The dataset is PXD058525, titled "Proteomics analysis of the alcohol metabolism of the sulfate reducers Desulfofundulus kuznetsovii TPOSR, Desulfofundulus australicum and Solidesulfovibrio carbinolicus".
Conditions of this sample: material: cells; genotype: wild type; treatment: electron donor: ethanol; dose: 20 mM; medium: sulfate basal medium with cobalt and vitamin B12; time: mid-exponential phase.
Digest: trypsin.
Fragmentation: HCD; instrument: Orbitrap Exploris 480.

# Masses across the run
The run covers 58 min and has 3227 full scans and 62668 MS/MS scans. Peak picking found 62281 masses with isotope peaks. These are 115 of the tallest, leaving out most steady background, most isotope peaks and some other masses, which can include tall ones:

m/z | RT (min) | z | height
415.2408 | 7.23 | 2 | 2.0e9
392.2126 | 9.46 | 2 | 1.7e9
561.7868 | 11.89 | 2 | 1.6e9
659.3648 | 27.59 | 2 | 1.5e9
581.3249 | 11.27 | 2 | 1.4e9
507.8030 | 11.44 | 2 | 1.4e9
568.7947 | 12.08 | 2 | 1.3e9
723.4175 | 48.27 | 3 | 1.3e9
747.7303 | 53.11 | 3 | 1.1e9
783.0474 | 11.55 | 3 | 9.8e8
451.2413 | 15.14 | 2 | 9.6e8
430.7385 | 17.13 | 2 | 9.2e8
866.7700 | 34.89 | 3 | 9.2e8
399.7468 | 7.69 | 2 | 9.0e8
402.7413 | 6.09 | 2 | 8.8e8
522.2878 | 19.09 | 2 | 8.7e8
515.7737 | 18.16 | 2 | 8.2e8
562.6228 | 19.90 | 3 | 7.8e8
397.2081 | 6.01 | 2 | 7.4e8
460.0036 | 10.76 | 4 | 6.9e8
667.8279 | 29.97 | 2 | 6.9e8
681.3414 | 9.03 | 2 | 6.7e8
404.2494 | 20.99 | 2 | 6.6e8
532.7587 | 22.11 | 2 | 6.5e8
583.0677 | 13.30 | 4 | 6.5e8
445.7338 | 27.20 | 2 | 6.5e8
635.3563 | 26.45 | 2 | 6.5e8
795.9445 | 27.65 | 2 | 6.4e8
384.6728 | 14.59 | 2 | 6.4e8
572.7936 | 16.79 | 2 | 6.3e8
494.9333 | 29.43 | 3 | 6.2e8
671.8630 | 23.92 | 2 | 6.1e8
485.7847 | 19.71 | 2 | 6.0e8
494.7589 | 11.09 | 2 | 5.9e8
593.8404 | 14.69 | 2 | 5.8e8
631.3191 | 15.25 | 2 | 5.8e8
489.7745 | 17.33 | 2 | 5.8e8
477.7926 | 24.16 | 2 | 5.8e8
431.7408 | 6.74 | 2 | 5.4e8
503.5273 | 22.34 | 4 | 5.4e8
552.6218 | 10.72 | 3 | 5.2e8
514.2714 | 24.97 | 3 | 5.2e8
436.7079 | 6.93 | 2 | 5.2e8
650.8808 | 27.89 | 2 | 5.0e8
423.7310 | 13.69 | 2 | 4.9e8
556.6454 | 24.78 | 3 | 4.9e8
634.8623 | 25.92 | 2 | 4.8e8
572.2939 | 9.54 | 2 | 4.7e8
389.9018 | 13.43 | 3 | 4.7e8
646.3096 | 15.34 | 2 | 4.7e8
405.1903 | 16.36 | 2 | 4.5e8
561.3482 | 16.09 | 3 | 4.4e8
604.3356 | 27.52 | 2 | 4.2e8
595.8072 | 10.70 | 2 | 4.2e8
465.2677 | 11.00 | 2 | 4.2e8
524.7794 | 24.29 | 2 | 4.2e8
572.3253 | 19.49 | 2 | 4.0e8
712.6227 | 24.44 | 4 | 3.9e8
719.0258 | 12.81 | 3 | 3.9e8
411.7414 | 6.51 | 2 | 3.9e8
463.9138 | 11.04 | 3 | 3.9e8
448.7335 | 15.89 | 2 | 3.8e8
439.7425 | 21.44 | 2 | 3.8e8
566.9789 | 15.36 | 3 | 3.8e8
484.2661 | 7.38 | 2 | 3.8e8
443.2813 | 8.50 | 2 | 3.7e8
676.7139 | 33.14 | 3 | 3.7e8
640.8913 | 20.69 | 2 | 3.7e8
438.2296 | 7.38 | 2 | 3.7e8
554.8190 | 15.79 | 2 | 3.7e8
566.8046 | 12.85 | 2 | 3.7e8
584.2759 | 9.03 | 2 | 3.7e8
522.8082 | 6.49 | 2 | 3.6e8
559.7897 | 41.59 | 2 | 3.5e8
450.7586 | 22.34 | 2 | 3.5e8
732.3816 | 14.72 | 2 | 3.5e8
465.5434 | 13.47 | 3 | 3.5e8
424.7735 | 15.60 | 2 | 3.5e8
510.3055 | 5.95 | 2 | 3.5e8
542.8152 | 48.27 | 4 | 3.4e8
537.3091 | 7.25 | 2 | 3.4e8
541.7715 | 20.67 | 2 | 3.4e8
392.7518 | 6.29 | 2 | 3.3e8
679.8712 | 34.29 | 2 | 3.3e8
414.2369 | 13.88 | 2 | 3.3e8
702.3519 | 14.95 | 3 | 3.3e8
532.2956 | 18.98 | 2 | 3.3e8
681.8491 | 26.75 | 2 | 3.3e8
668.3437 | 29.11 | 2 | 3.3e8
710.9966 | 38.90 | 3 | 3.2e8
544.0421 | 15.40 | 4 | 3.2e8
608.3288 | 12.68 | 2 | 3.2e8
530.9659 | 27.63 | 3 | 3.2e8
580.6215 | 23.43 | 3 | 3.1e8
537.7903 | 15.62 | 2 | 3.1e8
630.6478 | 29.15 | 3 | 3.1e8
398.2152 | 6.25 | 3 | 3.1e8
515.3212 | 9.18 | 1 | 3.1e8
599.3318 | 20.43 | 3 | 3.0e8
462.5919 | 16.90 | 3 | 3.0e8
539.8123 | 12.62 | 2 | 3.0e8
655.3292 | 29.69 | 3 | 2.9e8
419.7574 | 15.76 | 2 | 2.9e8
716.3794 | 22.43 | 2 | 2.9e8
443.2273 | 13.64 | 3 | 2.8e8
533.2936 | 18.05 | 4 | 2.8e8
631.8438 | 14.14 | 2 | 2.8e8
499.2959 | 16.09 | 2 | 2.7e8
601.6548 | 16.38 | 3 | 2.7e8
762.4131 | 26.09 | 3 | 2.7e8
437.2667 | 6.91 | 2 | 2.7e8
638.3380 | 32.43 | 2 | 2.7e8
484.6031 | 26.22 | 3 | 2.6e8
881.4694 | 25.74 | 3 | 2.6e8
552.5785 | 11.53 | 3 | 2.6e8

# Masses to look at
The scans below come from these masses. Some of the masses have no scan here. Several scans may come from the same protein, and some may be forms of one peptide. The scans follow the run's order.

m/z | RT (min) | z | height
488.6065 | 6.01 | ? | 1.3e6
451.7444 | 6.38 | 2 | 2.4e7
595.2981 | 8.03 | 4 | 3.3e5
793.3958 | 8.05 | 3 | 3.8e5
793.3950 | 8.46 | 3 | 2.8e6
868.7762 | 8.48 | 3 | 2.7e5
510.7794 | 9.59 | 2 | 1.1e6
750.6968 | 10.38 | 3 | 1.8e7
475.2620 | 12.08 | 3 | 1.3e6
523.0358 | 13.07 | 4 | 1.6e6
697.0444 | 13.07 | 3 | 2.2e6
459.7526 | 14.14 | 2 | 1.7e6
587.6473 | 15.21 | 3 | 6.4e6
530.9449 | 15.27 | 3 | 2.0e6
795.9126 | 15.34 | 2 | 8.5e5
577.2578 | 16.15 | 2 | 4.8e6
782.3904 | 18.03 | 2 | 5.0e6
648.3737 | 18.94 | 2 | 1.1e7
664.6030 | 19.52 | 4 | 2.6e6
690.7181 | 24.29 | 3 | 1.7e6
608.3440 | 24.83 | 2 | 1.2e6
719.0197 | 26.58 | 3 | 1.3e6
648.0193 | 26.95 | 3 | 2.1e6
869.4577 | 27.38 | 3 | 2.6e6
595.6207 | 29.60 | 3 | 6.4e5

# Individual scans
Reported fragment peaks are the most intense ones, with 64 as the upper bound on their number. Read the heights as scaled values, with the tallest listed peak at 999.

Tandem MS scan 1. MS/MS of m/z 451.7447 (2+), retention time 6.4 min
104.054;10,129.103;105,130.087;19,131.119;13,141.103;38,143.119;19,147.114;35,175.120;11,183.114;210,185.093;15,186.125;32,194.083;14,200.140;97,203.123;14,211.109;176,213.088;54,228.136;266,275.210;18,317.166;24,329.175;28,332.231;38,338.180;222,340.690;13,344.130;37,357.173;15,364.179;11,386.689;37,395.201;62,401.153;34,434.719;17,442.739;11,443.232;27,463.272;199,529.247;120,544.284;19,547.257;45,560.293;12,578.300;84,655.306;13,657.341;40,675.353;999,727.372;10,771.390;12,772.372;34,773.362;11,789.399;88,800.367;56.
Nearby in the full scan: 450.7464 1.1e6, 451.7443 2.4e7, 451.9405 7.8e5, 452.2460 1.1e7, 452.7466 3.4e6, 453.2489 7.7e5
Peak labels: 147.11 = y1 +K; 275.21 = y2 +K; 332.23 = y3 +G; 463.27 = y4 +M; 578.30 = y5 +D; 675.35 = y6 +P; 338.18 = y6 2+; 789.40 = y7 +N; 395.20 = y7 2+; 228.14 = b2 +LN; 129.10 = y1-H2O; 130.09 = y1-NH3; 560.29 = y5-H2O; 657.34 = y6-H2O; 329.18 = y6-H2O 2+; 771.39 = y7-H2O; 772.37 = y7-NH3; 386.69 = y7-NH3 2+; 211.11 = b2-NH3; 200.14 = a2; 442.74 = prec-H2O 2+; 443.23 = prec-NH3 2+; 185.09 = PD-CO internal; 186.13 = GK internal; 213.09 = PD internal; 317.17 = MGK internal; 344.13 = PDM internal; 401.15 = PDMG internal; 529.25 = PDMGK internal; 104.05 = M immonium
Interpretation: LNPDMGKK
Confidence in the match: 0.99
From: Peptidoglycan-binding protein (C3Y92_06160, A0A4P6HJ27, Solidesulfovibrio carbinolicus)

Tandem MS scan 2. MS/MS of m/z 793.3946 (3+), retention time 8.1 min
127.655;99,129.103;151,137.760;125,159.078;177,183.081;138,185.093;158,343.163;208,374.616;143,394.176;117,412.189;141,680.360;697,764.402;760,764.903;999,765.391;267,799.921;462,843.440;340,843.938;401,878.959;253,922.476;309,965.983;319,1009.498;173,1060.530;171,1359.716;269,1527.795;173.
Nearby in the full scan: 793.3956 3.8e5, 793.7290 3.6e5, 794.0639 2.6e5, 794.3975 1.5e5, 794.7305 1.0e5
Peak labels: 1359.72 = y14; 680.36 = y14 2+; 1527.80 = y16 +PA; 764.40 = y16 2+; 799.92 = y17 2+ +A; 843.44 = y18 2+ +S; 878.96 = y19 2+ +A; 922.48 = y20 2+ +S; 965.98 = y21 2+ +S; 1009.50 = y22 2+ +S; 159.08 = b2 +SA; 129.10 = y1-H2O; 343.16 = b4-H2O; 764.90 = y16 2+ iso1; 843.94 = y18 2+ iso1
Interpretation: SATTSSSASAPAPAASGHGGSYTVKK
Confidence in the match: 0.90
From: Peptidoglycan-binding protein (C3Y92_06160, A0A4P6HJ27, Solidesulfovibrio carbinolicus)

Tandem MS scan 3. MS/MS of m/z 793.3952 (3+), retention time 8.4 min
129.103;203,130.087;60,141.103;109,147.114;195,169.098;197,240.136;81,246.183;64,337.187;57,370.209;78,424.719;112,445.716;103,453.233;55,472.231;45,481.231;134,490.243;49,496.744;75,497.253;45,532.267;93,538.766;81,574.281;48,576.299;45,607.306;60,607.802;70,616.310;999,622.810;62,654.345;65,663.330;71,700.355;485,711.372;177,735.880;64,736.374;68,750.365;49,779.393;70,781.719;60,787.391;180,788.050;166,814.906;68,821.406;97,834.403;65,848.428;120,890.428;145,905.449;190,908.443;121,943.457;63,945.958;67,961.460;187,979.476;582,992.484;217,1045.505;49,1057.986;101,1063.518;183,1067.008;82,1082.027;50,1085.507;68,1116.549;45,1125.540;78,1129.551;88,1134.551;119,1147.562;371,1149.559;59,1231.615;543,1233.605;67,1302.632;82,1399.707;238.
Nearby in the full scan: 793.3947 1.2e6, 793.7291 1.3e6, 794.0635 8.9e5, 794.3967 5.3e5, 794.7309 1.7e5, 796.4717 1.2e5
Peak labels: 147.11 = y1 +K; 246.18 = y2 +V; 654.35 = y6; 711.37 = y7 +G; 848.43 = y8 +H; 424.72 = y8 2+; 905.45 = y9 +G; 453.23 = y9 2+; 992.48 = y10 +S; 496.74 = y10 2+; 1063.52 = y11 +A; 532.27 = y11 2+; 1134.55 = y12 +A; 1231.62 = y13 +P; 616.31 = y13 2+; 1302.63 = y14 +A; 1399.71 = y15 +P; 700.36 = y15 2+; 735.88 = y16 2+ +A; 779.39 = y17 2+ +S; 814.91 = y18 2+ +A; 1082.03 = y24 2+; 1125.54 = y25 2+ +S; 576.30 = b6; 663.33 = b7 +S; 750.37 = b8 +S; 821.41 = b9 +A; 908.44 = b10 +S; 979.48 = b11 +A; 490.24 = b11 2+; 538.77 = b12 2+ +P; 1147.56 = b13 +A; 574.28 = b13 2+; 622.81 = b14 2+ +P; 834.40 = b19 2+; 1067.01 = b24 2+; 1116.55 = b25 2+ +V; 129.10 = y1-H2O; 130.09 = y1-NH3; 1045.51 = y11-H2O; 607.31 = y13-H2O 2+; 607.80 = y13-NH3 2+; 370.21 = b4-H2O; 890.43 = b10-H2O; 445.72 = b10-H2O 2+; 961.46 = b11-H2O; 481.23 = b11-H2O 2+; 1129.55 = b13-H2O; 1057.99 = b24-H2O 2+; 787.39 = prec-H2O 3+; 141.10 = AP-CO internal; 169.10 = AP internal; 240.14 = APA internal; 337.19 = APAP internal
Interpretation: KSATTSSSASAPAPAASGHGGSYTVK
Confidence in the match: 0.99
From: Peptidoglycan-binding protein (C3Y92_06160, A0A4P6HJ27, Solidesulfovibrio carbinolicus)

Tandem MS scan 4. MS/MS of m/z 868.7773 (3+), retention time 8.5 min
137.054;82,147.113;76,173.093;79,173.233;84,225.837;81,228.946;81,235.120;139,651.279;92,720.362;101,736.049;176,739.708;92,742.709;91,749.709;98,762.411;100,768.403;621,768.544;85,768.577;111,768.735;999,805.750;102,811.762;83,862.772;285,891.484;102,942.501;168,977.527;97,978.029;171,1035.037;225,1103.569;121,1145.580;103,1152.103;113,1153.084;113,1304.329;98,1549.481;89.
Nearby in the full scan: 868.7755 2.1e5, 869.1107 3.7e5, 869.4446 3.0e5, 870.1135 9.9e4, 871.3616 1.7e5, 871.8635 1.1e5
Peak labels: 147.11 = y1 +K; 891.48 = y16 2+; 977.53 = y18 2+ +AT; 1035.04 = y19 2+ +D; 1103.57 = y20 2+ +H; 1152.10 = y21 2+ +P; 768.40 = y21 3+; 173.09 = b2 +AT; 651.28 = b6; 862.77 = prec-H2O 3+; 768.74 = y21 3+ iso1; 978.03 = y18 2+ iso1
Interpretation: ATEPHDATISHTVRKNETPDSVAK
Confidence in the match: 0.90
From: Peptidoglycan-binding protein (C3Y92_06160, A0A4P6HJ27, Solidesulfovibrio carbinolicus)

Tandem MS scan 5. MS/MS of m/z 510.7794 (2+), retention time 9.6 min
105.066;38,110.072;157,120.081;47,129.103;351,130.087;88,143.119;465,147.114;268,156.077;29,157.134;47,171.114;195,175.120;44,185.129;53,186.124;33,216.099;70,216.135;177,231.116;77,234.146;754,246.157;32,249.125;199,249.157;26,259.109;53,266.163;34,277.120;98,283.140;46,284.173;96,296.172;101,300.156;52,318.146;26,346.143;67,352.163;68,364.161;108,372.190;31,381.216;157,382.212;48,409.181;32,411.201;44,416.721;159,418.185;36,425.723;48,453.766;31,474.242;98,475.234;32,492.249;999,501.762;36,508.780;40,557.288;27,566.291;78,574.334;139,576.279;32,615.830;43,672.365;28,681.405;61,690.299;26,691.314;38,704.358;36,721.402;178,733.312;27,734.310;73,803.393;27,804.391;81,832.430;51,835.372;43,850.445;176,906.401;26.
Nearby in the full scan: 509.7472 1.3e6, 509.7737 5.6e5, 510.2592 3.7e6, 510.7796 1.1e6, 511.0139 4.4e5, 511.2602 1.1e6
Peak labels: 147.11 = y1 +K; 574.33 = y5; 721.40 = y6 +F; 850.45 = y7 +E; 425.72 = y7 2+; 171.11 = b2 +GI; 300.16 = b3 +E; 129.10 = y1-H2O; 130.09 = y1-NH3; 372.19 = y3-NH3; 832.43 = y7-H2O; 416.72 = y7-H2O 2+; 143.12 = a2; 120.08 = F immonium
Interpretation: GIEFGKQNK
Confidence in the match: 0.98
From: Peptidoglycan-binding protein (C3Y92_06160, A0A4P6HJ27, Solidesulfovibrio carbinolicus)

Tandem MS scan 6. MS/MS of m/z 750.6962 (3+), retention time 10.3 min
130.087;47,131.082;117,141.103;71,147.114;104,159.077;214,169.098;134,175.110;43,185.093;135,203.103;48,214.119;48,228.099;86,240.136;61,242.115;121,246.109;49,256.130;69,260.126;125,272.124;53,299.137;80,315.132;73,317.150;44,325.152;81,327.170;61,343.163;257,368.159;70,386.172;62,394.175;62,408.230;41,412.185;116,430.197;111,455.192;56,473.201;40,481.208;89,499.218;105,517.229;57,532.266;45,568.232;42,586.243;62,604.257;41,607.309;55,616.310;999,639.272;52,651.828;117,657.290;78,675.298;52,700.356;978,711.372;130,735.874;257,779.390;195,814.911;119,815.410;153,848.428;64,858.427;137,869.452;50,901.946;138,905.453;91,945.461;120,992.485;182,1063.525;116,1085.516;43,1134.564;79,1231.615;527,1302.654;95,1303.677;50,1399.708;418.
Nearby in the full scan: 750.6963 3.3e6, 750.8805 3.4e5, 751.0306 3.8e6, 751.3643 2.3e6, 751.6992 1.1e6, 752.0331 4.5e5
Against scan 2, the neutral mass is about 128.10 Da lighter. The peaks in common include scan 2's b2. Shifted by that mass, divided by the ion's charge: scan 2's y14 to 1231.62 (y13 here), y14 2+ to 616.31 (y13 2+ here), y16 to 1399.71 (y15 here), y16 2+ to 700.36 (y15 2+ here), y17 2+ to 735.87 (y16 2+ here).
Peak labels: 147.11 = y1 +K; 711.37 = y7; 848.43 = y8 +H; 905.45 = y9 +G; 992.49 = y10 +S; 1063.53 = y11 +A; 532.27 = y11 2+; 1134.56 = y12 +A; 1231.62 = y13 +P; 616.31 = y13 2+; 1302.65 = y14 +A; 651.83 = y14 2+; 1399.71 = y15 +P; 700.36 = y15 2+; 735.87 = y16 2+ +A; 779.39 = y17 2+ +S; 814.91 = y18 2+ +A; 858.43 = y19 2+ +S; 901.95 = y20 2+ +S; 945.46 = y21 2+ +S; 159.08 = b2 +SA; 260.13 = b3 +T; 130.09 = y1-NH3; 607.31 = y13-H2O 2+; 242.12 = b3-H2O; 343.16 = b4-H2O; 430.20 = b5-H2O; 517.23 = b6-H2O; 604.26 = b7-H2O; 675.30 = b8-H2O; 131.08 = a2; 141.10 = AP-CO internal; 169.10 = AP internal; 175.11 = TT-CO internal; 185.09 = TT-H2O internal; 203.10 = TT internal; 228.10 = SSA-H2O internal; 240.14 = APA internal; 246.11 = SSA internal; 256.13 = SAP internal; 317.15 = SASA internal; 327.17 = ASAP internal; 815.41 = y18 2+ iso1
Interpretation: SATTSSSASAPAPAASGHGGSYTVK
Confidence in the match: 0.99
From: Peptidoglycan-binding protein (C3Y92_06160, A0A4P6HJ27, Solidesulfovibrio carbinolicus)

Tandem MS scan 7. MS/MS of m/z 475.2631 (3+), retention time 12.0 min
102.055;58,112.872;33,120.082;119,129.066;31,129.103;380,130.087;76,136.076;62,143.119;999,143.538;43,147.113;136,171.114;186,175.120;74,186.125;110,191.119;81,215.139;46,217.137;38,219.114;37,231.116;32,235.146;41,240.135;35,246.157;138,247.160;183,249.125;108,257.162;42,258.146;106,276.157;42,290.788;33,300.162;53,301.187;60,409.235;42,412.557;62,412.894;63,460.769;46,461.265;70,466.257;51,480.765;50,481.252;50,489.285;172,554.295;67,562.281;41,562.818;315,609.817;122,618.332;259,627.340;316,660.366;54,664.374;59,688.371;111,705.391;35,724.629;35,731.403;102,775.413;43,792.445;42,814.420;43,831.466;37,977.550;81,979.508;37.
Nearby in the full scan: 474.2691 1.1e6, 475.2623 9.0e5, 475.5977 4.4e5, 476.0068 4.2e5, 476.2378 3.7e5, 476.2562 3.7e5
Relative to scan 5, the neutral mass is about 403.22 Da heavier. Recurring here: scan 5's b2, b3 and y1. Moved by the same mass, divided by the ion's charge: scan 5's y5 to 977.55 (y8 here), y7 2+ to 627.34 (y10 2+ here).
Peak labels: 147.11 = y1 +K; 664.37 = y5; 792.45 = y6 +Q; 460.77 = y7 2+ +K; 977.55 = y8 +G; 489.29 = y8 2+; 562.82 = y9 2+ +F; 627.34 = y10 2+ +E; 171.11 = b2 +GI; 300.16 = b3 +E; 129.10 = y1-H2O; 130.09 = y1-NH3; 257.16 = y2-H2O; 258.15 = y2-NH3; 775.41 = y6-NH3; 480.77 = y8-NH3 2+; 554.30 = y9-NH3 2+; 618.33 = y10-H2O 2+; 143.12 = a2; 186.13 = GK internal; 102.06 = E immonium; 120.08 = F immonium
Interpretation: GIEFGKQNKFQK
Confidence in the match: 0.99
From: Peptidoglycan-binding protein (C3Y92_06160, A0A4P6HJ27, Solidesulfovibrio carbinolicus)

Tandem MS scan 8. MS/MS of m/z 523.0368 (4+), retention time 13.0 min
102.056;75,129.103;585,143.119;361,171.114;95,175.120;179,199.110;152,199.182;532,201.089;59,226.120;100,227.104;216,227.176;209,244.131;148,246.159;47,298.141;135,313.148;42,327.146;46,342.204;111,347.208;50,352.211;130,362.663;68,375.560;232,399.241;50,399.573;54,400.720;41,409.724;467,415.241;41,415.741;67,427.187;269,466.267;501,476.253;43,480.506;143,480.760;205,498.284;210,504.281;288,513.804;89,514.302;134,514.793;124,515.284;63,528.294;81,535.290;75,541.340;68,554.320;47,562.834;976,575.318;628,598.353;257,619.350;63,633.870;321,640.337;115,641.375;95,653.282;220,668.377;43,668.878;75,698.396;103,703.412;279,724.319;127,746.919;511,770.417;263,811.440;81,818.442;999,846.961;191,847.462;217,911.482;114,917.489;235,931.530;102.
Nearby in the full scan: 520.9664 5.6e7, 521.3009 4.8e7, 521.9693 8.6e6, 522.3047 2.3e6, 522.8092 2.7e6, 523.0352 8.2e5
Peak labels: 175.12 = y1 +R; 246.16 = y2 +A; 347.21 = y3 +T; 514.30 = y9 2+; 562.83 = y10 2+ +P; 375.56 = y10 3+; 598.35 = y11 2+ +A; 399.24 = y11 3+; 633.87 = y12 2+ +A; 698.40 = y13 2+ +E; 746.92 = y14 2+ +P; 498.28 = y14 3+; 811.44 = y15 2+ +E; 846.96 = y16 2+ +A; 911.48 = y17 2+ +E; 640.34 = y18 3+ +P; 480.51 = y18 4+; 171.11 = b2 +GL; 554.32 = y10-NH3 2+; 143.12 = a2; 298.14 = PEA internal; 427.19 = PEAE internal; 653.28 = PEAEPE internal; 102.06 = E immonium; 399.57 = y11 3+ iso1; 480.76 = y18 4+ iso1; 847.46 = y16 2+ iso1
Interpretation: GLPEAEPEAAPERVPAKTAR
Confidence in the match: 0.99
From: Peptidoglycan-binding protein (C3Y92_06160, A0A4P6HJ27, Solidesulfovibrio carbinolicus)

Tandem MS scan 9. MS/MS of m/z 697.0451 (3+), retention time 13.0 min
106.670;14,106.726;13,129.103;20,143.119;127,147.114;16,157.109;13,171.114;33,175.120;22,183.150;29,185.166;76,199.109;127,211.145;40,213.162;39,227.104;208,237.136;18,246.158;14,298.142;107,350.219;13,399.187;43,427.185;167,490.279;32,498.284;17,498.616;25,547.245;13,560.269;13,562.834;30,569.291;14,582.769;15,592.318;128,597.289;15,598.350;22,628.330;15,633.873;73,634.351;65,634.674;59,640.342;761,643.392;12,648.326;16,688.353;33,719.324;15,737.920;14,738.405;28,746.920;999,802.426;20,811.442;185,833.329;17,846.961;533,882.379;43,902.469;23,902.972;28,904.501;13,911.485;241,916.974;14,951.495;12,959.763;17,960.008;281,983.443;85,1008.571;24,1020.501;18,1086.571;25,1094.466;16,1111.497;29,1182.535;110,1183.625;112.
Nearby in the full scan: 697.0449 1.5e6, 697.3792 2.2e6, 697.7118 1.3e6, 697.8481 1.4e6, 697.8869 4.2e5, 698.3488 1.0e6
Same neutral mass as scan 8, in a different charge state and at about the same time. Shared peaks include scan 8's y10 2+, y11 2+, y12 2+, y14 2+, y15 2+, y16 2+, y17 2+ and y18 3+.
Peak labels: 175.12 = y1 +R; 246.16 = y2 +A; 643.39 = y6; 562.83 = y10 2+; 598.35 = y11 2+ +A; 633.87 = y12 2+ +A; 746.92 = y14 2+ +PE; 811.44 = y15 2+ +E; 846.96 = y16 2+ +A; 911.49 = y17 2+ +E; 960.01 = y18 2+ +P; 640.34 = y18 3+; 171.11 = b2 +GL; 597.29 = b6; 157.11 = y1-H2O; 737.92 = y14-H2O 2+; 738.41 = y14-NH3 2+; 902.47 = y17-H2O 2+; 902.97 = y17-NH3 2+; 951.50 = y18-NH3 2+; 143.12 = a2; 183.15 = LP-CO internal; 199.11 = PE-CO internal; 211.15 = LP internal; 227.10 = PE internal; 298.14 = PEA internal; 427.19 = PEAE internal
Interpretation: GLPEAEPEAAPERVPAKTAR
Confidence in the match: 0.99
From: Peptidoglycan-binding protein (C3Y92_06160, A0A4P6HJ27, Solidesulfovibrio carbinolicus)
Likely also present: VIAQTYDEAGAEK, 2+, precursor 697.85. Ions: 147.11 = y1; 213.16 = b2; 719.32 = y7; 983.44 = y9; 1111.50 = y10; 1182.54 = y11

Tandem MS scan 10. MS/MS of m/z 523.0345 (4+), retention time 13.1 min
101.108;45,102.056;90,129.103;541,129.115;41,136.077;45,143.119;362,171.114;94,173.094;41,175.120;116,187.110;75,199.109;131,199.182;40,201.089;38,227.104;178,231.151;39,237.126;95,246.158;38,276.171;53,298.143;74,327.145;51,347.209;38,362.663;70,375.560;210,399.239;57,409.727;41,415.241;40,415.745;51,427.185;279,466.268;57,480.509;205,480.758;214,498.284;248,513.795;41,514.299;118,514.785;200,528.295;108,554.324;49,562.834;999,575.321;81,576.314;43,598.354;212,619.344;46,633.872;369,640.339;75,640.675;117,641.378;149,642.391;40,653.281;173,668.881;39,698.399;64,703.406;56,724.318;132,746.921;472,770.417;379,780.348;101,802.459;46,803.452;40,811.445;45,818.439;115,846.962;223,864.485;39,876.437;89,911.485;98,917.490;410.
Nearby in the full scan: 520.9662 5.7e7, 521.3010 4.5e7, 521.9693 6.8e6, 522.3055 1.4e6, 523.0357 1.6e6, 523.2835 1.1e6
Same neutral mass as scan 9, at another charge and at about the same time. The peaks in common include scan 9's y10 2+, y11 2+, y12 2+, y14 2+, y15 2+, y16 2+, y17 2+ and y18 3+.
Peak labels: 175.12 = y1 +R; 246.16 = y2 +A; 347.21 = y3 +T; 562.83 = y10 2+; 375.56 = y10 3+; 598.35 = y11 2+ +A; 399.24 = y11 3+; 633.87 = y12 2+ +A; 698.40 = y13 2+ +E; 746.92 = y14 2+ +P; 498.28 = y14 3+; 811.45 = y15 2+ +E; 846.96 = y16 2+ +A; 911.49 = y17 2+ +E; 640.34 = y18 3+ +P; 480.51 = y18 4+; 171.11 = b2 +GL; 554.32 = y10-NH3 2+; 143.12 = a2; 173.09 = TA internal; 199.11 = PE-CO internal; 201.09 = EA internal; 227.10 = PE internal; 298.14 = PEA internal; 427.19 = PEAE internal; 653.28 = PEAEPE internal; 101.11 = K immonium; 102.06 = E immonium; 129.12 = R immonium; 480.76 = y18 4+ iso1; 640.68 = y18 3+ iso1
Interpretation: GLPEAEPEAAPERVPAKTAR
Confidence in the match: 0.99
From: Peptidoglycan-binding protein (C3Y92_06160, A0A4P6HJ27, Solidesulfovibrio carbinolicus)

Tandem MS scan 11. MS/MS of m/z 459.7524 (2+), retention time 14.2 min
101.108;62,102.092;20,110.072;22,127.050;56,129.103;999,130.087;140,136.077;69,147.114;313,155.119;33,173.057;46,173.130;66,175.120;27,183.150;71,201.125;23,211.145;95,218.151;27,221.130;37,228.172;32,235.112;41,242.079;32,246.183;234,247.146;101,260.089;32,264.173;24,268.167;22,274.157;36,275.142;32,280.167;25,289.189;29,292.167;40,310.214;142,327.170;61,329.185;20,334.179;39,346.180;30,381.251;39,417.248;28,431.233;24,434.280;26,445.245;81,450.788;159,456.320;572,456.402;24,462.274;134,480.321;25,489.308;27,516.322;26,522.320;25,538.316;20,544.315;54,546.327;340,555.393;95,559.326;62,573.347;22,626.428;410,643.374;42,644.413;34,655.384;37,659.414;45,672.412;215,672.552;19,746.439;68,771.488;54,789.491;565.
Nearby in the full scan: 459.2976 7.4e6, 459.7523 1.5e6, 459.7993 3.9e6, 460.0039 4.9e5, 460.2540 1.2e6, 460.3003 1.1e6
Peak labels: 147.11 = y1 +K; 218.15 = y2 +A; 289.19 = y3 +A; 489.31 = y5 +SI; 546.33 = y6 +G; 659.41 = y7 +L; 746.44 = y8 +S; 173.06 = b2 +GD; 260.09 = b3 +S; 129.10 = y1-H2O; 130.09 = y1-NH3; 201.13 = y2-NH3; 242.08 = b3-H2O; 101.11 = K immonium
Interpretation: GDSLGSIAAK
Confidence in the match: 0.99
From: Peptidoglycan-binding protein (C3Y92_06160, A0A4P6HJ27, Solidesulfovibrio carbinolicus)
Likely also present: KYAVPIVK, 2+, precursor 459.30. Ions: 246.18 = y2; 292.17 = b2; 456.32 = y4; 462.27 = b4; 555.39 = y5; 559.33 = b5; 626.43 = y6; 672.41 = b6; 789.49 = y7

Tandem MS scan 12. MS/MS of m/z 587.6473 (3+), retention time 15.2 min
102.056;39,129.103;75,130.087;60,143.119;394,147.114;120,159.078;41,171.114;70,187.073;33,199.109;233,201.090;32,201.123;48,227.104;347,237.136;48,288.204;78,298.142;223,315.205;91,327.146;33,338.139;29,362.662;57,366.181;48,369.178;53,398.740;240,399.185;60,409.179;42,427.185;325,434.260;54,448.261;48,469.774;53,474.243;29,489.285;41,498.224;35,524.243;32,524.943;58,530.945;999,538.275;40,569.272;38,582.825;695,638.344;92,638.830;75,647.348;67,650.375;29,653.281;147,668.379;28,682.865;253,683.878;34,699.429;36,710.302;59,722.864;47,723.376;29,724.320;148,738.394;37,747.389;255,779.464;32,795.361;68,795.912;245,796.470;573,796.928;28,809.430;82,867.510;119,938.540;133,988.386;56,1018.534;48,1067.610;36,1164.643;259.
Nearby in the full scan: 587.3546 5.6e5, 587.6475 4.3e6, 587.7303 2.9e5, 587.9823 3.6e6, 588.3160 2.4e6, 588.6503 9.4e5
Compared with scan 10, the neutral mass is about 328.19 Da lighter. Shared peaks include that scan's b2. Moved by the same mass, divided by the ion's charge: scan 10's y10 2+ to 398.74 (y7 2+ here), y11 2+ to 434.26 (y8 2+ here), y12 2+ to 469.77 (y9 2+ here), y14 2+ to 582.83 (y11 2+ here), y15 2+ to 647.35 (y12 2+ here).
Peak labels: 147.11 = y1 +K; 315.21 = y3 +PA; 796.47 = y7; 398.74 = y7 2+; 867.51 = y8 +A; 434.26 = y8 2+; 938.54 = y9 +A; 469.77 = y9 2+; 1164.64 = y11 +PE; 582.83 = y11 2+; 647.35 = y12 2+ +E; 682.87 = y13 2+ +A; 747.39 = y14 2+ +E; 795.91 = y15 2+ +P; 530.95 = y15 3+; 171.11 = b2 +GL; 129.10 = y1-H2O; 130.09 = y1-NH3; 201.12 = y2-NH3; 638.34 = y12-H2O 2+; 638.83 = y12-NH3 2+; 143.12 = a2; 199.11 = PE-CO internal; 201.09 = EA internal; 227.10 = PE internal; 298.14 = PEA internal; 369.18 = PEAA internal; 427.19 = PEAE internal; 653.28 = PEAEPE internal; 102.06 = E immonium
Interpretation: GLPEAEPEAAPERVPAK
Confidence in the match: 0.99
From: Peptidoglycan-binding protein (C3Y92_06160, A0A4P6HJ27, Solidesulfovibrio carbinolicus)

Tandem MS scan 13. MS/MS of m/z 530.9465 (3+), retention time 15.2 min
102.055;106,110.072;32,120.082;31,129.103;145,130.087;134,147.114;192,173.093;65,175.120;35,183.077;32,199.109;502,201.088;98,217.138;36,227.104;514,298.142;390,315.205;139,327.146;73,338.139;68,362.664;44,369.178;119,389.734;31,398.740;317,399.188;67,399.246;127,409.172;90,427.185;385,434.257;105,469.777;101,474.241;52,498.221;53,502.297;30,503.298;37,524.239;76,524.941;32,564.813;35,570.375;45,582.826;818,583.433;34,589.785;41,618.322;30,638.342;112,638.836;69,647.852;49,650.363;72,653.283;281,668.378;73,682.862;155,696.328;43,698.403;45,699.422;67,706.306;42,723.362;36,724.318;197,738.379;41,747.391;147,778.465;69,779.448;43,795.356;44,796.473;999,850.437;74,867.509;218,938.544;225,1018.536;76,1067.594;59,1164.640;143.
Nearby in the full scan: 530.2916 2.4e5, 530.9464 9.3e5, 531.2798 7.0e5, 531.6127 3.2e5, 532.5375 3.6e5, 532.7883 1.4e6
Compared with scan 12, this peptide measures about 170.10 Da lighter. The peaks in common include scan 12's y8, y8 2+, y9, y9 2+, y11, y11 2+, y13 2+ and y14 2+.
Peak labels: 147.11 = y1 +K; 315.21 = y3 +PA; 570.38 = y5 +RV; 699.42 = y6 +E; 796.47 = y7 +P; 398.74 = y7 2+; 867.51 = y8 +A; 434.26 = y8 2+; 938.54 = y9 +A; 469.78 = y9 2+; 1067.59 = y10 +E; 1164.64 = y11 +P; 582.83 = y11 2+; 682.86 = y13 2+ +AE; 747.39 = y14 2+ +E; 227.10 = b2 +PE; 298.14 = b3 +A; 427.19 = b4 +E; 524.24 = b5 +P; 653.28 = b6 +E; 724.32 = b7 +A; 795.36 = b8 +A; 129.10 = y1-H2O; 130.09 = y1-NH3; 778.47 = y7-H2O; 779.45 = y7-NH3; 389.73 = y7-H2O 2+; 638.34 = y12-H2O 2+; 638.84 = y12-NH3 2+; 738.38 = y14-H2O 2+; 409.17 = b4-H2O; 706.31 = b7-H2O; 199.11 = a2; 399.19 = a4; 696.33 = a7; 524.94 = prec-H2O 3+; 173.09 = EA-CO internal; 183.08 = EA-H2O internal; 201.09 = EA internal; 369.18 = PEAA internal; 650.36 = PERVPA internal; 102.06 = E immonium
Interpretation: PEAEPEAAPERVPAK
Confidence in the match: 0.99
From: Peptidoglycan-binding protein (C3Y92_06160, A0A4P6HJ27, Solidesulfovibrio carbinolicus)

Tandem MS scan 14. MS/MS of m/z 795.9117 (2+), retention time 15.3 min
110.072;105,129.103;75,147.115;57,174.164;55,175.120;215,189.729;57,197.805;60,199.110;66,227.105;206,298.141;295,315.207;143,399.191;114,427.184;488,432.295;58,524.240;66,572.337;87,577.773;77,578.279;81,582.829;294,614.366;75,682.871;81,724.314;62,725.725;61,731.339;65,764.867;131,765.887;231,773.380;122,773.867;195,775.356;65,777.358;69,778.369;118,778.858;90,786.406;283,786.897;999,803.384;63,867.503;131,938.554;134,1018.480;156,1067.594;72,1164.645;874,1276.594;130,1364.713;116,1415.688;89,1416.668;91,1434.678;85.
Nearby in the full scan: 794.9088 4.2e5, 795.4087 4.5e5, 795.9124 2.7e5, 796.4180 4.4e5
The same neutral mass as scan 13, in a different charge state and at about the same time. The peaks in common include that scan's y1, y3, y8, y9, y10, y11, y11 2+ and y13 2+.
Peak labels: 147.12 = y1 +K; 315.21 = y3 +PA; 867.50 = y8; 938.55 = y9 +A; 1067.59 = y10 +E; 1164.65 = y11 +P; 582.83 = y11 2+; 1364.71 = y13 +AE; 682.87 = y13 2+; 227.11 = b2 +PE; 298.14 = b3 +A; 427.18 = b4 +E; 524.24 = b5 +P; 724.31 = b7 +EA; 1276.59 = b12; 129.10 = y1-H2O; 777.36 = b8-H2O; 199.11 = a2; 399.19 = a4; 786.90 = prec-H2O 2+
Interpretation: PEAEPEAAPERVPAK
Confidence in the match: 0.99
From: Peptidoglycan-binding protein (C3Y92_06160, A0A4P6HJ27, Solidesulfovibrio carbinolicus)

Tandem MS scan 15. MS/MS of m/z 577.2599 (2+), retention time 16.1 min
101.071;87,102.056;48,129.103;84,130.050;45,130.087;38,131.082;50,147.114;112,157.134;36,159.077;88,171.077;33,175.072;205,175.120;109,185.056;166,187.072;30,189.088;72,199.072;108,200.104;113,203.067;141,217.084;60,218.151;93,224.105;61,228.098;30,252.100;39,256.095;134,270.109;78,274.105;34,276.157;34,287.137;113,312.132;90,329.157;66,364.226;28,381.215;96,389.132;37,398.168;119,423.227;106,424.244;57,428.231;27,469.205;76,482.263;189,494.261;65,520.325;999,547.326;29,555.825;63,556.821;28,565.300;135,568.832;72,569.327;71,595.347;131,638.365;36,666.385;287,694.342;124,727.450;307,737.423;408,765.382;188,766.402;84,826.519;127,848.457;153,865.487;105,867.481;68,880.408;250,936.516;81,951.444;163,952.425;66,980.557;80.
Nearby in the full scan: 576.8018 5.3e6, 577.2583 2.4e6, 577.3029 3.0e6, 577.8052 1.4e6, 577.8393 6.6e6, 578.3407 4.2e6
Peak labels: 147.11 = y1 +K; 276.16 = y2 +E; 423.23 = y3 +F; 494.26 = y4 +A; 565.30 = y5 +A; 694.34 = y6 +E; 765.38 = y7 +A; 880.41 = y8 +D; 951.44 = y9 +A; 203.07 = b2 +DS; 274.11 = b3 +A; 389.13 = b4 +D; 129.10 = y1-H2O; 130.09 = y1-NH3; 185.06 = b2-H2O; 256.10 = b3-H2O; 175.07 = a2; 102.06 = E immonium
Interpretation: DSADAEAAFEK
Confidence in the match: 0.99
From: Peptidoglycan-binding protein (C3Y92_06160, A0A4P6HJ27, Solidesulfovibrio carbinolicus)
Likely also present: ESAQAALTYAK, 2+, precursor 576.80. Ions: 217.08 = b2; 218.15 = y2; 381.22 = y3; 482.26 = y4; 595.35 = y5; 666.39 = y6; 737.42 = y7; 865.49 = y8; 936.52 = y9

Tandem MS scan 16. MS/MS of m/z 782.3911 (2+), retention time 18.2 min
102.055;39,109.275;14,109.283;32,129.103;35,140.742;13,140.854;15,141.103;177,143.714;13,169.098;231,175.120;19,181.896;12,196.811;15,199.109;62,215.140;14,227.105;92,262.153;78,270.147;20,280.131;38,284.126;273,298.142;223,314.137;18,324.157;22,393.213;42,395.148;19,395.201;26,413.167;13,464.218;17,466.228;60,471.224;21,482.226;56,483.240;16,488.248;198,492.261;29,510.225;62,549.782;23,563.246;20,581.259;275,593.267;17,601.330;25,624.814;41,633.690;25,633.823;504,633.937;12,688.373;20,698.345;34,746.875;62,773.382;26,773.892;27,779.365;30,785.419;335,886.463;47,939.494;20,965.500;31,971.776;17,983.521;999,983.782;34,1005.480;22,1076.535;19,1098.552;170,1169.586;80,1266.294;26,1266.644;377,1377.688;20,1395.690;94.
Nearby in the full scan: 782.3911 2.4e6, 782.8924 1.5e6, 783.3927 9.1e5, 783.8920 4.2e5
Peak labels: 175.12 = y1 +R; 262.15 = y2 +S; 488.25 = y4 +PE; 601.33 = y5 +L; 688.37 = y6 +S; 785.42 = y7 +P; 393.21 = y7 2+; 886.46 = y8 +T; 983.52 = y9 +P; 492.26 = y9 2+; 1098.55 = y10 +D; 549.78 = y10 2+; 1169.59 = y11 +A; 1266.64 = y12 +P; 633.82 = y12 2+; 1395.69 = y13 +E; 698.35 = y13 2+; 746.88 = y14 2+ +P; 169.10 = b2 +AP; 298.14 = b3 +E; 395.20 = b4 +P; 466.23 = b5 +A; 581.26 = b6 +D; 779.37 = b8 +PT; 1076.54 = b11 +PSL; 471.22 = y4-NH3; 965.50 = y9-H2O; 624.81 = y12-H2O 2+; 1377.69 = y13-H2O; 280.13 = b3-H2O; 563.25 = b6-H2O; 141.10 = a2; 270.15 = a3; 773.38 = prec-H2O 2+; 199.11 = PT internal; 227.11 = PE internal; 284.13 = PAD internal; 314.14 = DPT internal; 324.16 = PEP internal; 413.17 = EPAD internal; 482.23 = PADPT internal; 510.23 = PEPAD internal; 102.06 = E immonium
Interpretation: APEPADPTPSLPESR
Confidence in the match: 0.99
From: Peptidoglycan-binding protein (C3Y92_06160, A0A4P6HJ27, Solidesulfovibrio carbinolicus)

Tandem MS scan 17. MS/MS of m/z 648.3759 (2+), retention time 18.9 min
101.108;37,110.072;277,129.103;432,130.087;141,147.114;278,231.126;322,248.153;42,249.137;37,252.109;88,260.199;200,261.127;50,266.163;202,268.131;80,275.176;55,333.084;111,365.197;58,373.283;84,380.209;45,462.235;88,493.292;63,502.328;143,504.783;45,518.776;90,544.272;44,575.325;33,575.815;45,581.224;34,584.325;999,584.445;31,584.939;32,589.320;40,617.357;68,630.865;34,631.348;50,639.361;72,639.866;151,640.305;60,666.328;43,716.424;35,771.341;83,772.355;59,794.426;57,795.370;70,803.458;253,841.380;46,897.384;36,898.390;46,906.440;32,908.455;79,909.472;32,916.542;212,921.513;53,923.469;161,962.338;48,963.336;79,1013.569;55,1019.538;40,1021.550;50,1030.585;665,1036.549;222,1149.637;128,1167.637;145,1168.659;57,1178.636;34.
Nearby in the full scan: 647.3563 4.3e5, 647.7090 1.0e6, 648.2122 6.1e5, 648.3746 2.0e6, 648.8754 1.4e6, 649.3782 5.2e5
Peak labels: 147.11 = y1 +K; 260.20 = y2 +L; 373.28 = y3 +L; 502.33 = y4 +E; 617.36 = y5 +D; 716.42 = y6 +V; 803.46 = y7 +S; 916.54 = y8 +I; 1030.59 = y9 +N; 1167.64 = y10 +H; 584.33 = y10 2+; 266.16 = b2 +KH; 380.21 = b3 +N; 493.29 = b4 +I; 794.43 = b7 +SVD; 923.47 = b8 +E; 462.24 = b8 2+; 1036.55 = b9 +L; 518.78 = b9 2+; 1149.64 = b10 +L; 575.33 = b10 2+; 129.10 = y1-H2O; 130.09 = y1-NH3; 575.82 = y10-NH3 2+; 248.15 = b2-H2O; 249.14 = b2-NH3; 906.44 = b8-NH3; 101.11 = a1; 639.87 = prec-NH3 2+; 252.11 = HN internal; 365.20 = HNI internal; 110.07 = H immonium
Interpretation: KHNISVDELLK
Confidence in the match: 0.99
From: Peptidoglycan-binding protein (C3Y92_06160, A0A4P6HJ27, Solidesulfovibrio carbinolicus)

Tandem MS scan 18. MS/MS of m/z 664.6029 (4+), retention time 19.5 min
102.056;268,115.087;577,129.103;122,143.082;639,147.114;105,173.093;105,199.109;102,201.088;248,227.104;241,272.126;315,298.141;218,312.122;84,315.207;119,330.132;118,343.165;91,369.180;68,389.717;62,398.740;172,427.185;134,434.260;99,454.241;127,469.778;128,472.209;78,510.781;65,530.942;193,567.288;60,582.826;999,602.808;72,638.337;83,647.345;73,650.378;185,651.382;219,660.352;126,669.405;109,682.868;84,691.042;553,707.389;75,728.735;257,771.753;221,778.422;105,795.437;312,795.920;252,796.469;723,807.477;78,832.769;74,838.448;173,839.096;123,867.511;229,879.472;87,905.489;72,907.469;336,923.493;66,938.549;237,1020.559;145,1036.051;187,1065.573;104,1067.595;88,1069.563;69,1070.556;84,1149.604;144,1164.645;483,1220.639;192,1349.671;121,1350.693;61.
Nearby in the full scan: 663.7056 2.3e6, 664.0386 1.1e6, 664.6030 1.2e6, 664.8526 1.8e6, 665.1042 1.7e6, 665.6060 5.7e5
Compared with scan 12, this peptide measures about 894.46 Da heavier. The peaks in common include scan 12's y9, y9 2+, y11, y11 2+, y12 2+, y13 2+, y15 2+ and y15 3+. Shifted by that mass: that scan's b2 to 1065.57 (b11 here).
Peak labels: 147.11 = y1 +K; 315.21 = y3 +PA; 796.47 = y7; 398.74 = y7 2+; 867.51 = y8 +A; 434.26 = y8 2+; 938.55 = y9 +A; 469.78 = y9 2+; 1067.60 = y10 +E; 1164.65 = y11 +P; 582.83 = y11 2+; 647.35 = y12 2+ +E; 682.87 = y13 2+ +A; 795.92 = y15 2+ +PE; 530.94 = y15 3+; 1036.05 = y20 2+; 691.04 = y20 3+; 728.74 = y21 3+ +L; 771.75 = y22 3+ +E; 795.44 = y23 3+ +A; 838.45 = y24 3+ +E; 143.08 = b2 +AA; 272.13 = b3 +E; 343.17 = b4 +A; 472.21 = b5 +E; 1065.57 = b11; 129.10 = y1-H2O; 638.34 = y12-H2O 2+; 567.29 = b6-H2O; 115.09 = a2; 660.35 = prec-NH3 4+; 173.09 = AE-CO internal; 199.11 = PE-CO internal; 201.09 = AE internal; 227.10 = PE internal; 298.14 = PEA internal; 312.12 = EAE-H2O internal; 330.13 = EAE internal; 369.18 = PEAA internal; 427.19 = PEAE internal; 454.24 = APER internal; 102.06 = E immonium
Interpretation: AAEAELPGRGLPEAEPEAAPERVPAK
Confidence in the match: 0.99
From: Peptidoglycan-binding protein (C3Y92_06160, A0A4P6HJ27, Solidesulfovibrio carbinolicus)

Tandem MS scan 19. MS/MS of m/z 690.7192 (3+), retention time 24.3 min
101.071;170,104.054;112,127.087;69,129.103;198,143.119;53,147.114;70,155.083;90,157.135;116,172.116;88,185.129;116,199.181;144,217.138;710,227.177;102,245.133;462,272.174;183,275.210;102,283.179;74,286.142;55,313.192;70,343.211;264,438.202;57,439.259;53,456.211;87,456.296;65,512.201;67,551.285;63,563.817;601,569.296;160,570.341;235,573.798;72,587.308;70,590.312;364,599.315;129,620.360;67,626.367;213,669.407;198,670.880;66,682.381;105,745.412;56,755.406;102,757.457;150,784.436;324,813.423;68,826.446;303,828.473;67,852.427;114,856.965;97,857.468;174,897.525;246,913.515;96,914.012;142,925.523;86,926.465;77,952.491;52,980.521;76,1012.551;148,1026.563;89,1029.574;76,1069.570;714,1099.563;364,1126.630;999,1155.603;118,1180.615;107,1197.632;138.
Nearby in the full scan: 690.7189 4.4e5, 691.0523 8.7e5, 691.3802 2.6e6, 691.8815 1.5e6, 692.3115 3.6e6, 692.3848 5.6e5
Peak labels: 147.11 = y1 +K; 275.21 = y2 +K; 757.46 = y7; 1029.57 = y11; 1126.63 = y12 +P; 563.82 = y12 2+; 620.36 = y13 2+ +I; 670.88 = y14 2+ +T; 856.97 = y18 2+; 913.52 = y19 2+ +I; 245.13 = b2 +ML; 1155.60 = b12; 129.10 = y1-H2O; 897.53 = y9-H2O; 1012.55 = y11-NH3; 813.42 = b8-H2O; 217.14 = a2; 286.14 = IGD internal; 104.05 = M immonium; 857.47 = y18 2+ iso1; 914.01 = y19 2+ iso1
Interpretation: MLIGDSLTIPGGSAPAKADKK
Confidence in the match: 0.99
From: Peptidoglycan-binding protein (C3Y92_06160, A0A4P6HJ27, Solidesulfovibrio carbinolicus)
Likely also present: LAQGDLDVNIAPR, 2+, precursor 691.38. Ions: 185.13 = b2; 272.17 = y2; 343.21 = y3; 456.30 = y4; 570.34 = y5; 669.41 = y6; 784.44 = y7; 926.47 = b9; 1069.57 = y10; 1197.63 = y11

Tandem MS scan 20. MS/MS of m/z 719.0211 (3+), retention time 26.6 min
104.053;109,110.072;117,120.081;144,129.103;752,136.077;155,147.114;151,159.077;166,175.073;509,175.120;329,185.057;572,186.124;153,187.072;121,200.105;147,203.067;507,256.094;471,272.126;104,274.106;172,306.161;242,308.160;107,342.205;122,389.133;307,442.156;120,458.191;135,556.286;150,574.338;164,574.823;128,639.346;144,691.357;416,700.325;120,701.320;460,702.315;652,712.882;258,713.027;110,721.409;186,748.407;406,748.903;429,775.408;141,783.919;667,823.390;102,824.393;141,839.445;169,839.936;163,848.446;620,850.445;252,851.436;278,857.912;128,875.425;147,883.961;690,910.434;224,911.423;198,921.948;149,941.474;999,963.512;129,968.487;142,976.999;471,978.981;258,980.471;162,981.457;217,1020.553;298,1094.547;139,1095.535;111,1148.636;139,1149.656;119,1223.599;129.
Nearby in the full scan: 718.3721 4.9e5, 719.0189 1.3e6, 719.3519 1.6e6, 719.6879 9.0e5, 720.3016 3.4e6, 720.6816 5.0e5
Compared with scan 15, this peptide measures about 1001.54 Da heavier. Recurring here: that scan's b2, b3, b4 and y1.
Peak labels: 147.11 = y1 +K; 574.34 = y5; 721.41 = y6 +F; 850.45 = y7 +E; 963.51 = y8 +I; 1020.55 = y9 +G; 1148.64 = y10 +K; 574.82 = y10 2+; 639.35 = y11 2+ +E; 712.88 = y12 2+ +F; 748.41 = y13 2+ +A; 783.92 = y14 2+ +A; 848.45 = y15 2+ +E; 883.96 = y16 2+ +A; 941.47 = y17 2+ +D; 977.00 = y18 2+ +A; 203.07 = b2 +DS; 274.11 = b3 +A; 389.13 = b4 +D; 129.10 = y1-H2O; 775.41 = y14-NH3 2+; 839.45 = y15-H2O 2+; 839.94 = y15-NH3 2+; 968.49 = y18-NH3 2+; 185.06 = b2-H2O; 256.09 = b3-H2O; 442.16 = b5-H2O; 175.07 = a2; 713.03 = prec-H2O 3+; 159.08 = SA internal; 186.12 = KG internal; 187.07 = AD internal; 272.13 = AEA internal; 120.08 = F immonium; 748.90 = y13 2+ iso1
Interpretation: DSADAEAAFEKGIEFGKQNK
Confidence in the match: 0.99
From: Peptidoglycan-binding protein (C3Y92_06160, A0A4P6HJ27, Solidesulfovibrio carbinolicus)

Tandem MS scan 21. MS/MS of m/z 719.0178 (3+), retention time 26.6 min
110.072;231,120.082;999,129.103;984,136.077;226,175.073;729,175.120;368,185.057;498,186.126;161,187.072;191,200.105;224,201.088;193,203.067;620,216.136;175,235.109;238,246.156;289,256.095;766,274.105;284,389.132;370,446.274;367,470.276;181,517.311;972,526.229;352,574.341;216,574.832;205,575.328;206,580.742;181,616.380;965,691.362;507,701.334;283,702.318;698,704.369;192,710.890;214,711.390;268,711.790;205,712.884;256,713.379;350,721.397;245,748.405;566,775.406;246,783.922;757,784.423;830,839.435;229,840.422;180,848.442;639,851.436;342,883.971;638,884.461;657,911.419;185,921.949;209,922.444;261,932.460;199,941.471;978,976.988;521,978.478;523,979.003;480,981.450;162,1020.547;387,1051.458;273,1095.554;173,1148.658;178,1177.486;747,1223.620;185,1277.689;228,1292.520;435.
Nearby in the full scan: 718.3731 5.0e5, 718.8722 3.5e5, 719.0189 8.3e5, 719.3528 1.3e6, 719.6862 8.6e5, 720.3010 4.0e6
The same precursor as scan 20 and at about the same time. The peaks in common include scan 20's y10 2+, y12 2+, y13 2+, y14 2+, y15 2+, y16 2+, y17 2+ and y18 2+.
Peak labels: 517.31 = y4; 574.34 = y5 +G; 721.40 = y6 +F; 1020.55 = y9 +GIE; 1148.66 = y10 +K; 574.83 = y10 2+; 1277.69 = y11 +E; 712.88 = y12 2+ +F; 748.41 = y13 2+ +A; 783.92 = y14 2+ +A; 848.44 = y15 2+ +E; 883.97 = y16 2+ +A; 941.47 = y17 2+ +D; 976.99 = y18 2+ +A; 203.07 = b2 +DS; 274.11 = b3 +A; 389.13 = b4 +D; 129.10 = y1-H2O; 704.37 = y6-NH3; 775.41 = y14-NH3 2+; 839.44 = y15-H2O 2+; 932.46 = y17-H2O 2+; 185.06 = b2-H2O; 256.10 = b3-H2O; 175.07 = a2; 186.13 = KG internal; 187.07 = AD internal; 201.09 = AE internal; 120.08 = F immonium; 784.42 = y14 2+ iso1
Interpretation: DSADAEAAFEKGIEFGKQNK
Confidence in the match: 0.99
From: Peptidoglycan-binding protein (C3Y92_06160, A0A4P6HJ27, Solidesulfovibrio carbinolicus)

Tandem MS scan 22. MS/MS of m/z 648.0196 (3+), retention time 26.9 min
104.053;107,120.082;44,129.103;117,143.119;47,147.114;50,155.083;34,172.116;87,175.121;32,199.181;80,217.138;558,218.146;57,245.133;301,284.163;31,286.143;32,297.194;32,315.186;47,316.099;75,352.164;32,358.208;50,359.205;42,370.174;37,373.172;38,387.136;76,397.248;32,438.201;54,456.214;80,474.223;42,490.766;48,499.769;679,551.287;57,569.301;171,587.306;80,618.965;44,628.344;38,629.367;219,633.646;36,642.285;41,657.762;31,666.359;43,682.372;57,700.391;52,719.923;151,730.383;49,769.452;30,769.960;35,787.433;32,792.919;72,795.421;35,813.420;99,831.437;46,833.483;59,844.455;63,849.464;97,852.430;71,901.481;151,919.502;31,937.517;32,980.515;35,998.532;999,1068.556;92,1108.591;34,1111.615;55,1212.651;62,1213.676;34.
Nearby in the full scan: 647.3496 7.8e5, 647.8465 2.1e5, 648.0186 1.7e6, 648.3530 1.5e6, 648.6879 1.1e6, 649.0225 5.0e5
Relative to scan 19, this peptide measures about 128.10 Da lighter. Shared peaks include scan 19's b2 and y1. Shifted by that mass, divided by the ion's charge: scan 19's y7 to 629.37 (y6 here), y11 to 901.48 (y10 here), y12 to 998.53 (y11 here), y12 2+ to 499.77 (y11 2+ here), y18 2+ to 792.92 (y17 2+ here).
Peak labels: 147.11 = y1 +K; 629.37 = y6; 315.19 = y6 2+; 787.43 = y8 +SA; 844.46 = y9 +G; 901.48 = y10 +G; 998.53 = y11 +P; 499.77 = y11 2+; 1111.62 = y12 +I; 1212.65 = y13 +T; 792.92 = y17 2+; 849.46 = y18 2+ +I; 245.13 = b2 +ML; 730.38 = b7; 831.44 = b8 +T; 129.10 = y1-H2O; 980.52 = y11-H2O; 490.77 = y11-H2O 2+; 813.42 = b8-H2O; 217.14 = a2; 155.08 = PG internal; 286.14 = IGD internal; 297.19 = PAK internal; 370.17 = PGGSA internal; 373.17 = IGDS internal; 104.05 = M immonium
Interpretation: MLIGDSLTIPGGSAPAKADK
Confidence in the match: 0.99
From: Peptidoglycan-binding protein (C3Y92_06160, A0A4P6HJ27, Solidesulfovibrio carbinolicus)

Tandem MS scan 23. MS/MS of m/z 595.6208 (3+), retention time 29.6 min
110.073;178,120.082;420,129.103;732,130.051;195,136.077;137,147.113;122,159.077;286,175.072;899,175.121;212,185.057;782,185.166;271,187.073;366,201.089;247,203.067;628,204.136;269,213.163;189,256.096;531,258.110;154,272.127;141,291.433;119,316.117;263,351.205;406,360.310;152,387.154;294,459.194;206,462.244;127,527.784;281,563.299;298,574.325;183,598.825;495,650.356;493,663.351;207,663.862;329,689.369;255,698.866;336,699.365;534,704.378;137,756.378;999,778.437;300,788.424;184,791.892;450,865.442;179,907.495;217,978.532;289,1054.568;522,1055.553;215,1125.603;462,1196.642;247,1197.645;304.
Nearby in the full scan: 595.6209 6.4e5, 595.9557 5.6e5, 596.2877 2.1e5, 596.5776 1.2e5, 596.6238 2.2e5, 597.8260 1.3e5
Against scan 21, this peptide measures about 370.19 Da lighter. Shared peaks include that scan's b2. Moved by the same mass, divided by the ion's charge: that scan's y6 to 351.21 (y3 here), y9 to 650.36 (y6 here), y11 to 907.50 (y8 here), y12 2+ to 527.78 (y9 2+ here), y13 2+ to 563.30 (y10 2+ here).
Peak labels: 147.11 = y1 +K; 204.14 = y2 +G; 351.21 = y3 +F; 650.36 = y6 +GIE; 778.44 = y7 +K; 907.50 = y8 +E; 1054.57 = y9 +F; 527.78 = y9 2+; 1125.60 = y10 +A; 563.30 = y10 2+; 1196.64 = y11 +A; 598.83 = y11 2+; 663.35 = y12 2+ +E; 698.87 = y13 2+ +A; 756.38 = y14 2+ +D; 791.89 = y15 2+ +A; 203.07 = b2 +DS; 129.10 = y1-H2O; 462.24 = y4-H2O; 185.06 = b2-H2O; 256.10 = b3-H2O; 175.07 = a2; 159.08 = SA internal; 187.07 = AD internal; 201.09 = AE internal; 258.11 = ADA internal; 272.13 = AEA internal; 316.12 = DAE internal; 387.15 = ADAE internal; 120.08 = F immonium; 699.37 = y13 2+ iso1; 1197.65 = y11 iso1
Interpretation: DSADAEAAFEKGIEFGK
Confidence in the match: 0.99
From: Peptidoglycan-binding protein (C3Y92_06160, A0A4P6HJ27, Solidesulfovibrio carbinolicus)

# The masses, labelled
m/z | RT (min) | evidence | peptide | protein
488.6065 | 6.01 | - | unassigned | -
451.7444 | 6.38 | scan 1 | LNPDMGKK | Peptidoglycan-binding protein (A0A4P6HJ27)
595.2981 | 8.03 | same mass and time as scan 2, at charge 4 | SATTSSSASAPAPAASGHGGSYTVKK | Peptidoglycan-binding protein (A0A4P6HJ27)
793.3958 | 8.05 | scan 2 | SATTSSSASAPAPAASGHGGSYTVKK | Peptidoglycan-binding protein (A0A4P6HJ27)
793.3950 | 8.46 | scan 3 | KSATTSSSASAPAPAASGHGGSYTVK | Peptidoglycan-binding protein (A0A4P6HJ27)
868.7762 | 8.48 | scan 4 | ATEPHDATISHTVRKNETPDSVAK | Peptidoglycan-binding protein (A0A4P6HJ27)
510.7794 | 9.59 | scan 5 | GIEFGKQNK | Peptidoglycan-binding protein (A0A4P6HJ27)
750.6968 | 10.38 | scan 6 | SATTSSSASAPAPAASGHGGSYTVK | Peptidoglycan-binding protein (A0A4P6HJ27)
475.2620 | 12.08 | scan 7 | GIEFGKQNKFQK | Peptidoglycan-binding protein (A0A4P6HJ27)
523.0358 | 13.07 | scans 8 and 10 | GLPEAEPEAAPERVPAKTAR | Peptidoglycan-binding protein (A0A4P6HJ27)
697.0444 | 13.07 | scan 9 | GLPEAEPEAAPERVPAKTAR | Peptidoglycan-binding protein (A0A4P6HJ27)
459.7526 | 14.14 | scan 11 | GDSLGSIAAK | Peptidoglycan-binding protein (A0A4P6HJ27)
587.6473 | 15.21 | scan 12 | GLPEAEPEAAPERVPAK | Peptidoglycan-binding protein (A0A4P6HJ27)
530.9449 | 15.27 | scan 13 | PEAEPEAAPERVPAK | Peptidoglycan-binding protein (A0A4P6HJ27)
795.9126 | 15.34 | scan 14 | PEAEPEAAPERVPAK | Peptidoglycan-binding protein (A0A4P6HJ27)
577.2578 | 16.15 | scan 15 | DSADAEAAFEK | Peptidoglycan-binding protein (A0A4P6HJ27)
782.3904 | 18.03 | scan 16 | APEPADPTPSLPESR | Peptidoglycan-binding protein (A0A4P6HJ27)
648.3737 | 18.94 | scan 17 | KHNISVDELLK | Peptidoglycan-binding protein (A0A4P6HJ27)
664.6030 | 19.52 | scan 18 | AAEAELPGRGLPEAEPEAAPERVPAK | Peptidoglycan-binding protein (A0A4P6HJ27)
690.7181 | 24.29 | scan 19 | MLIGDSLTIPGGSAPAKADKK | Peptidoglycan-binding protein (A0A4P6HJ27)
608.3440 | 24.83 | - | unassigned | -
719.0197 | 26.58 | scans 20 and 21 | DSADAEAAFEKGIEFGKQNK | Peptidoglycan-binding protein (A0A4P6HJ27)
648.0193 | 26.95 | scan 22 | MLIGDSLTIPGGSAPAKADK | Peptidoglycan-binding protein (A0A4P6HJ27)
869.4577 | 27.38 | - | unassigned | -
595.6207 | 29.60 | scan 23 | DSADAEAAFEKGIEFGK | Peptidoglycan-binding protein (A0A4P6HJ27)

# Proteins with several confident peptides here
- Scans 1, 2, 3, 4, 5, 6, 7, 8, 9, 10, 11, 12, 13, 14, 15, 16, 17, 18, 19, 20, 21, 22 and 23: 19 peptides of Peptidoglycan-binding protein (C3Y92_06160, A0A4P6HJ27, Solidesulfovibrio carbinolicus). These scans cover residues 42-52, 62-82, 116-152, 206-229, 241-248 and 265-331 of its 460 residues.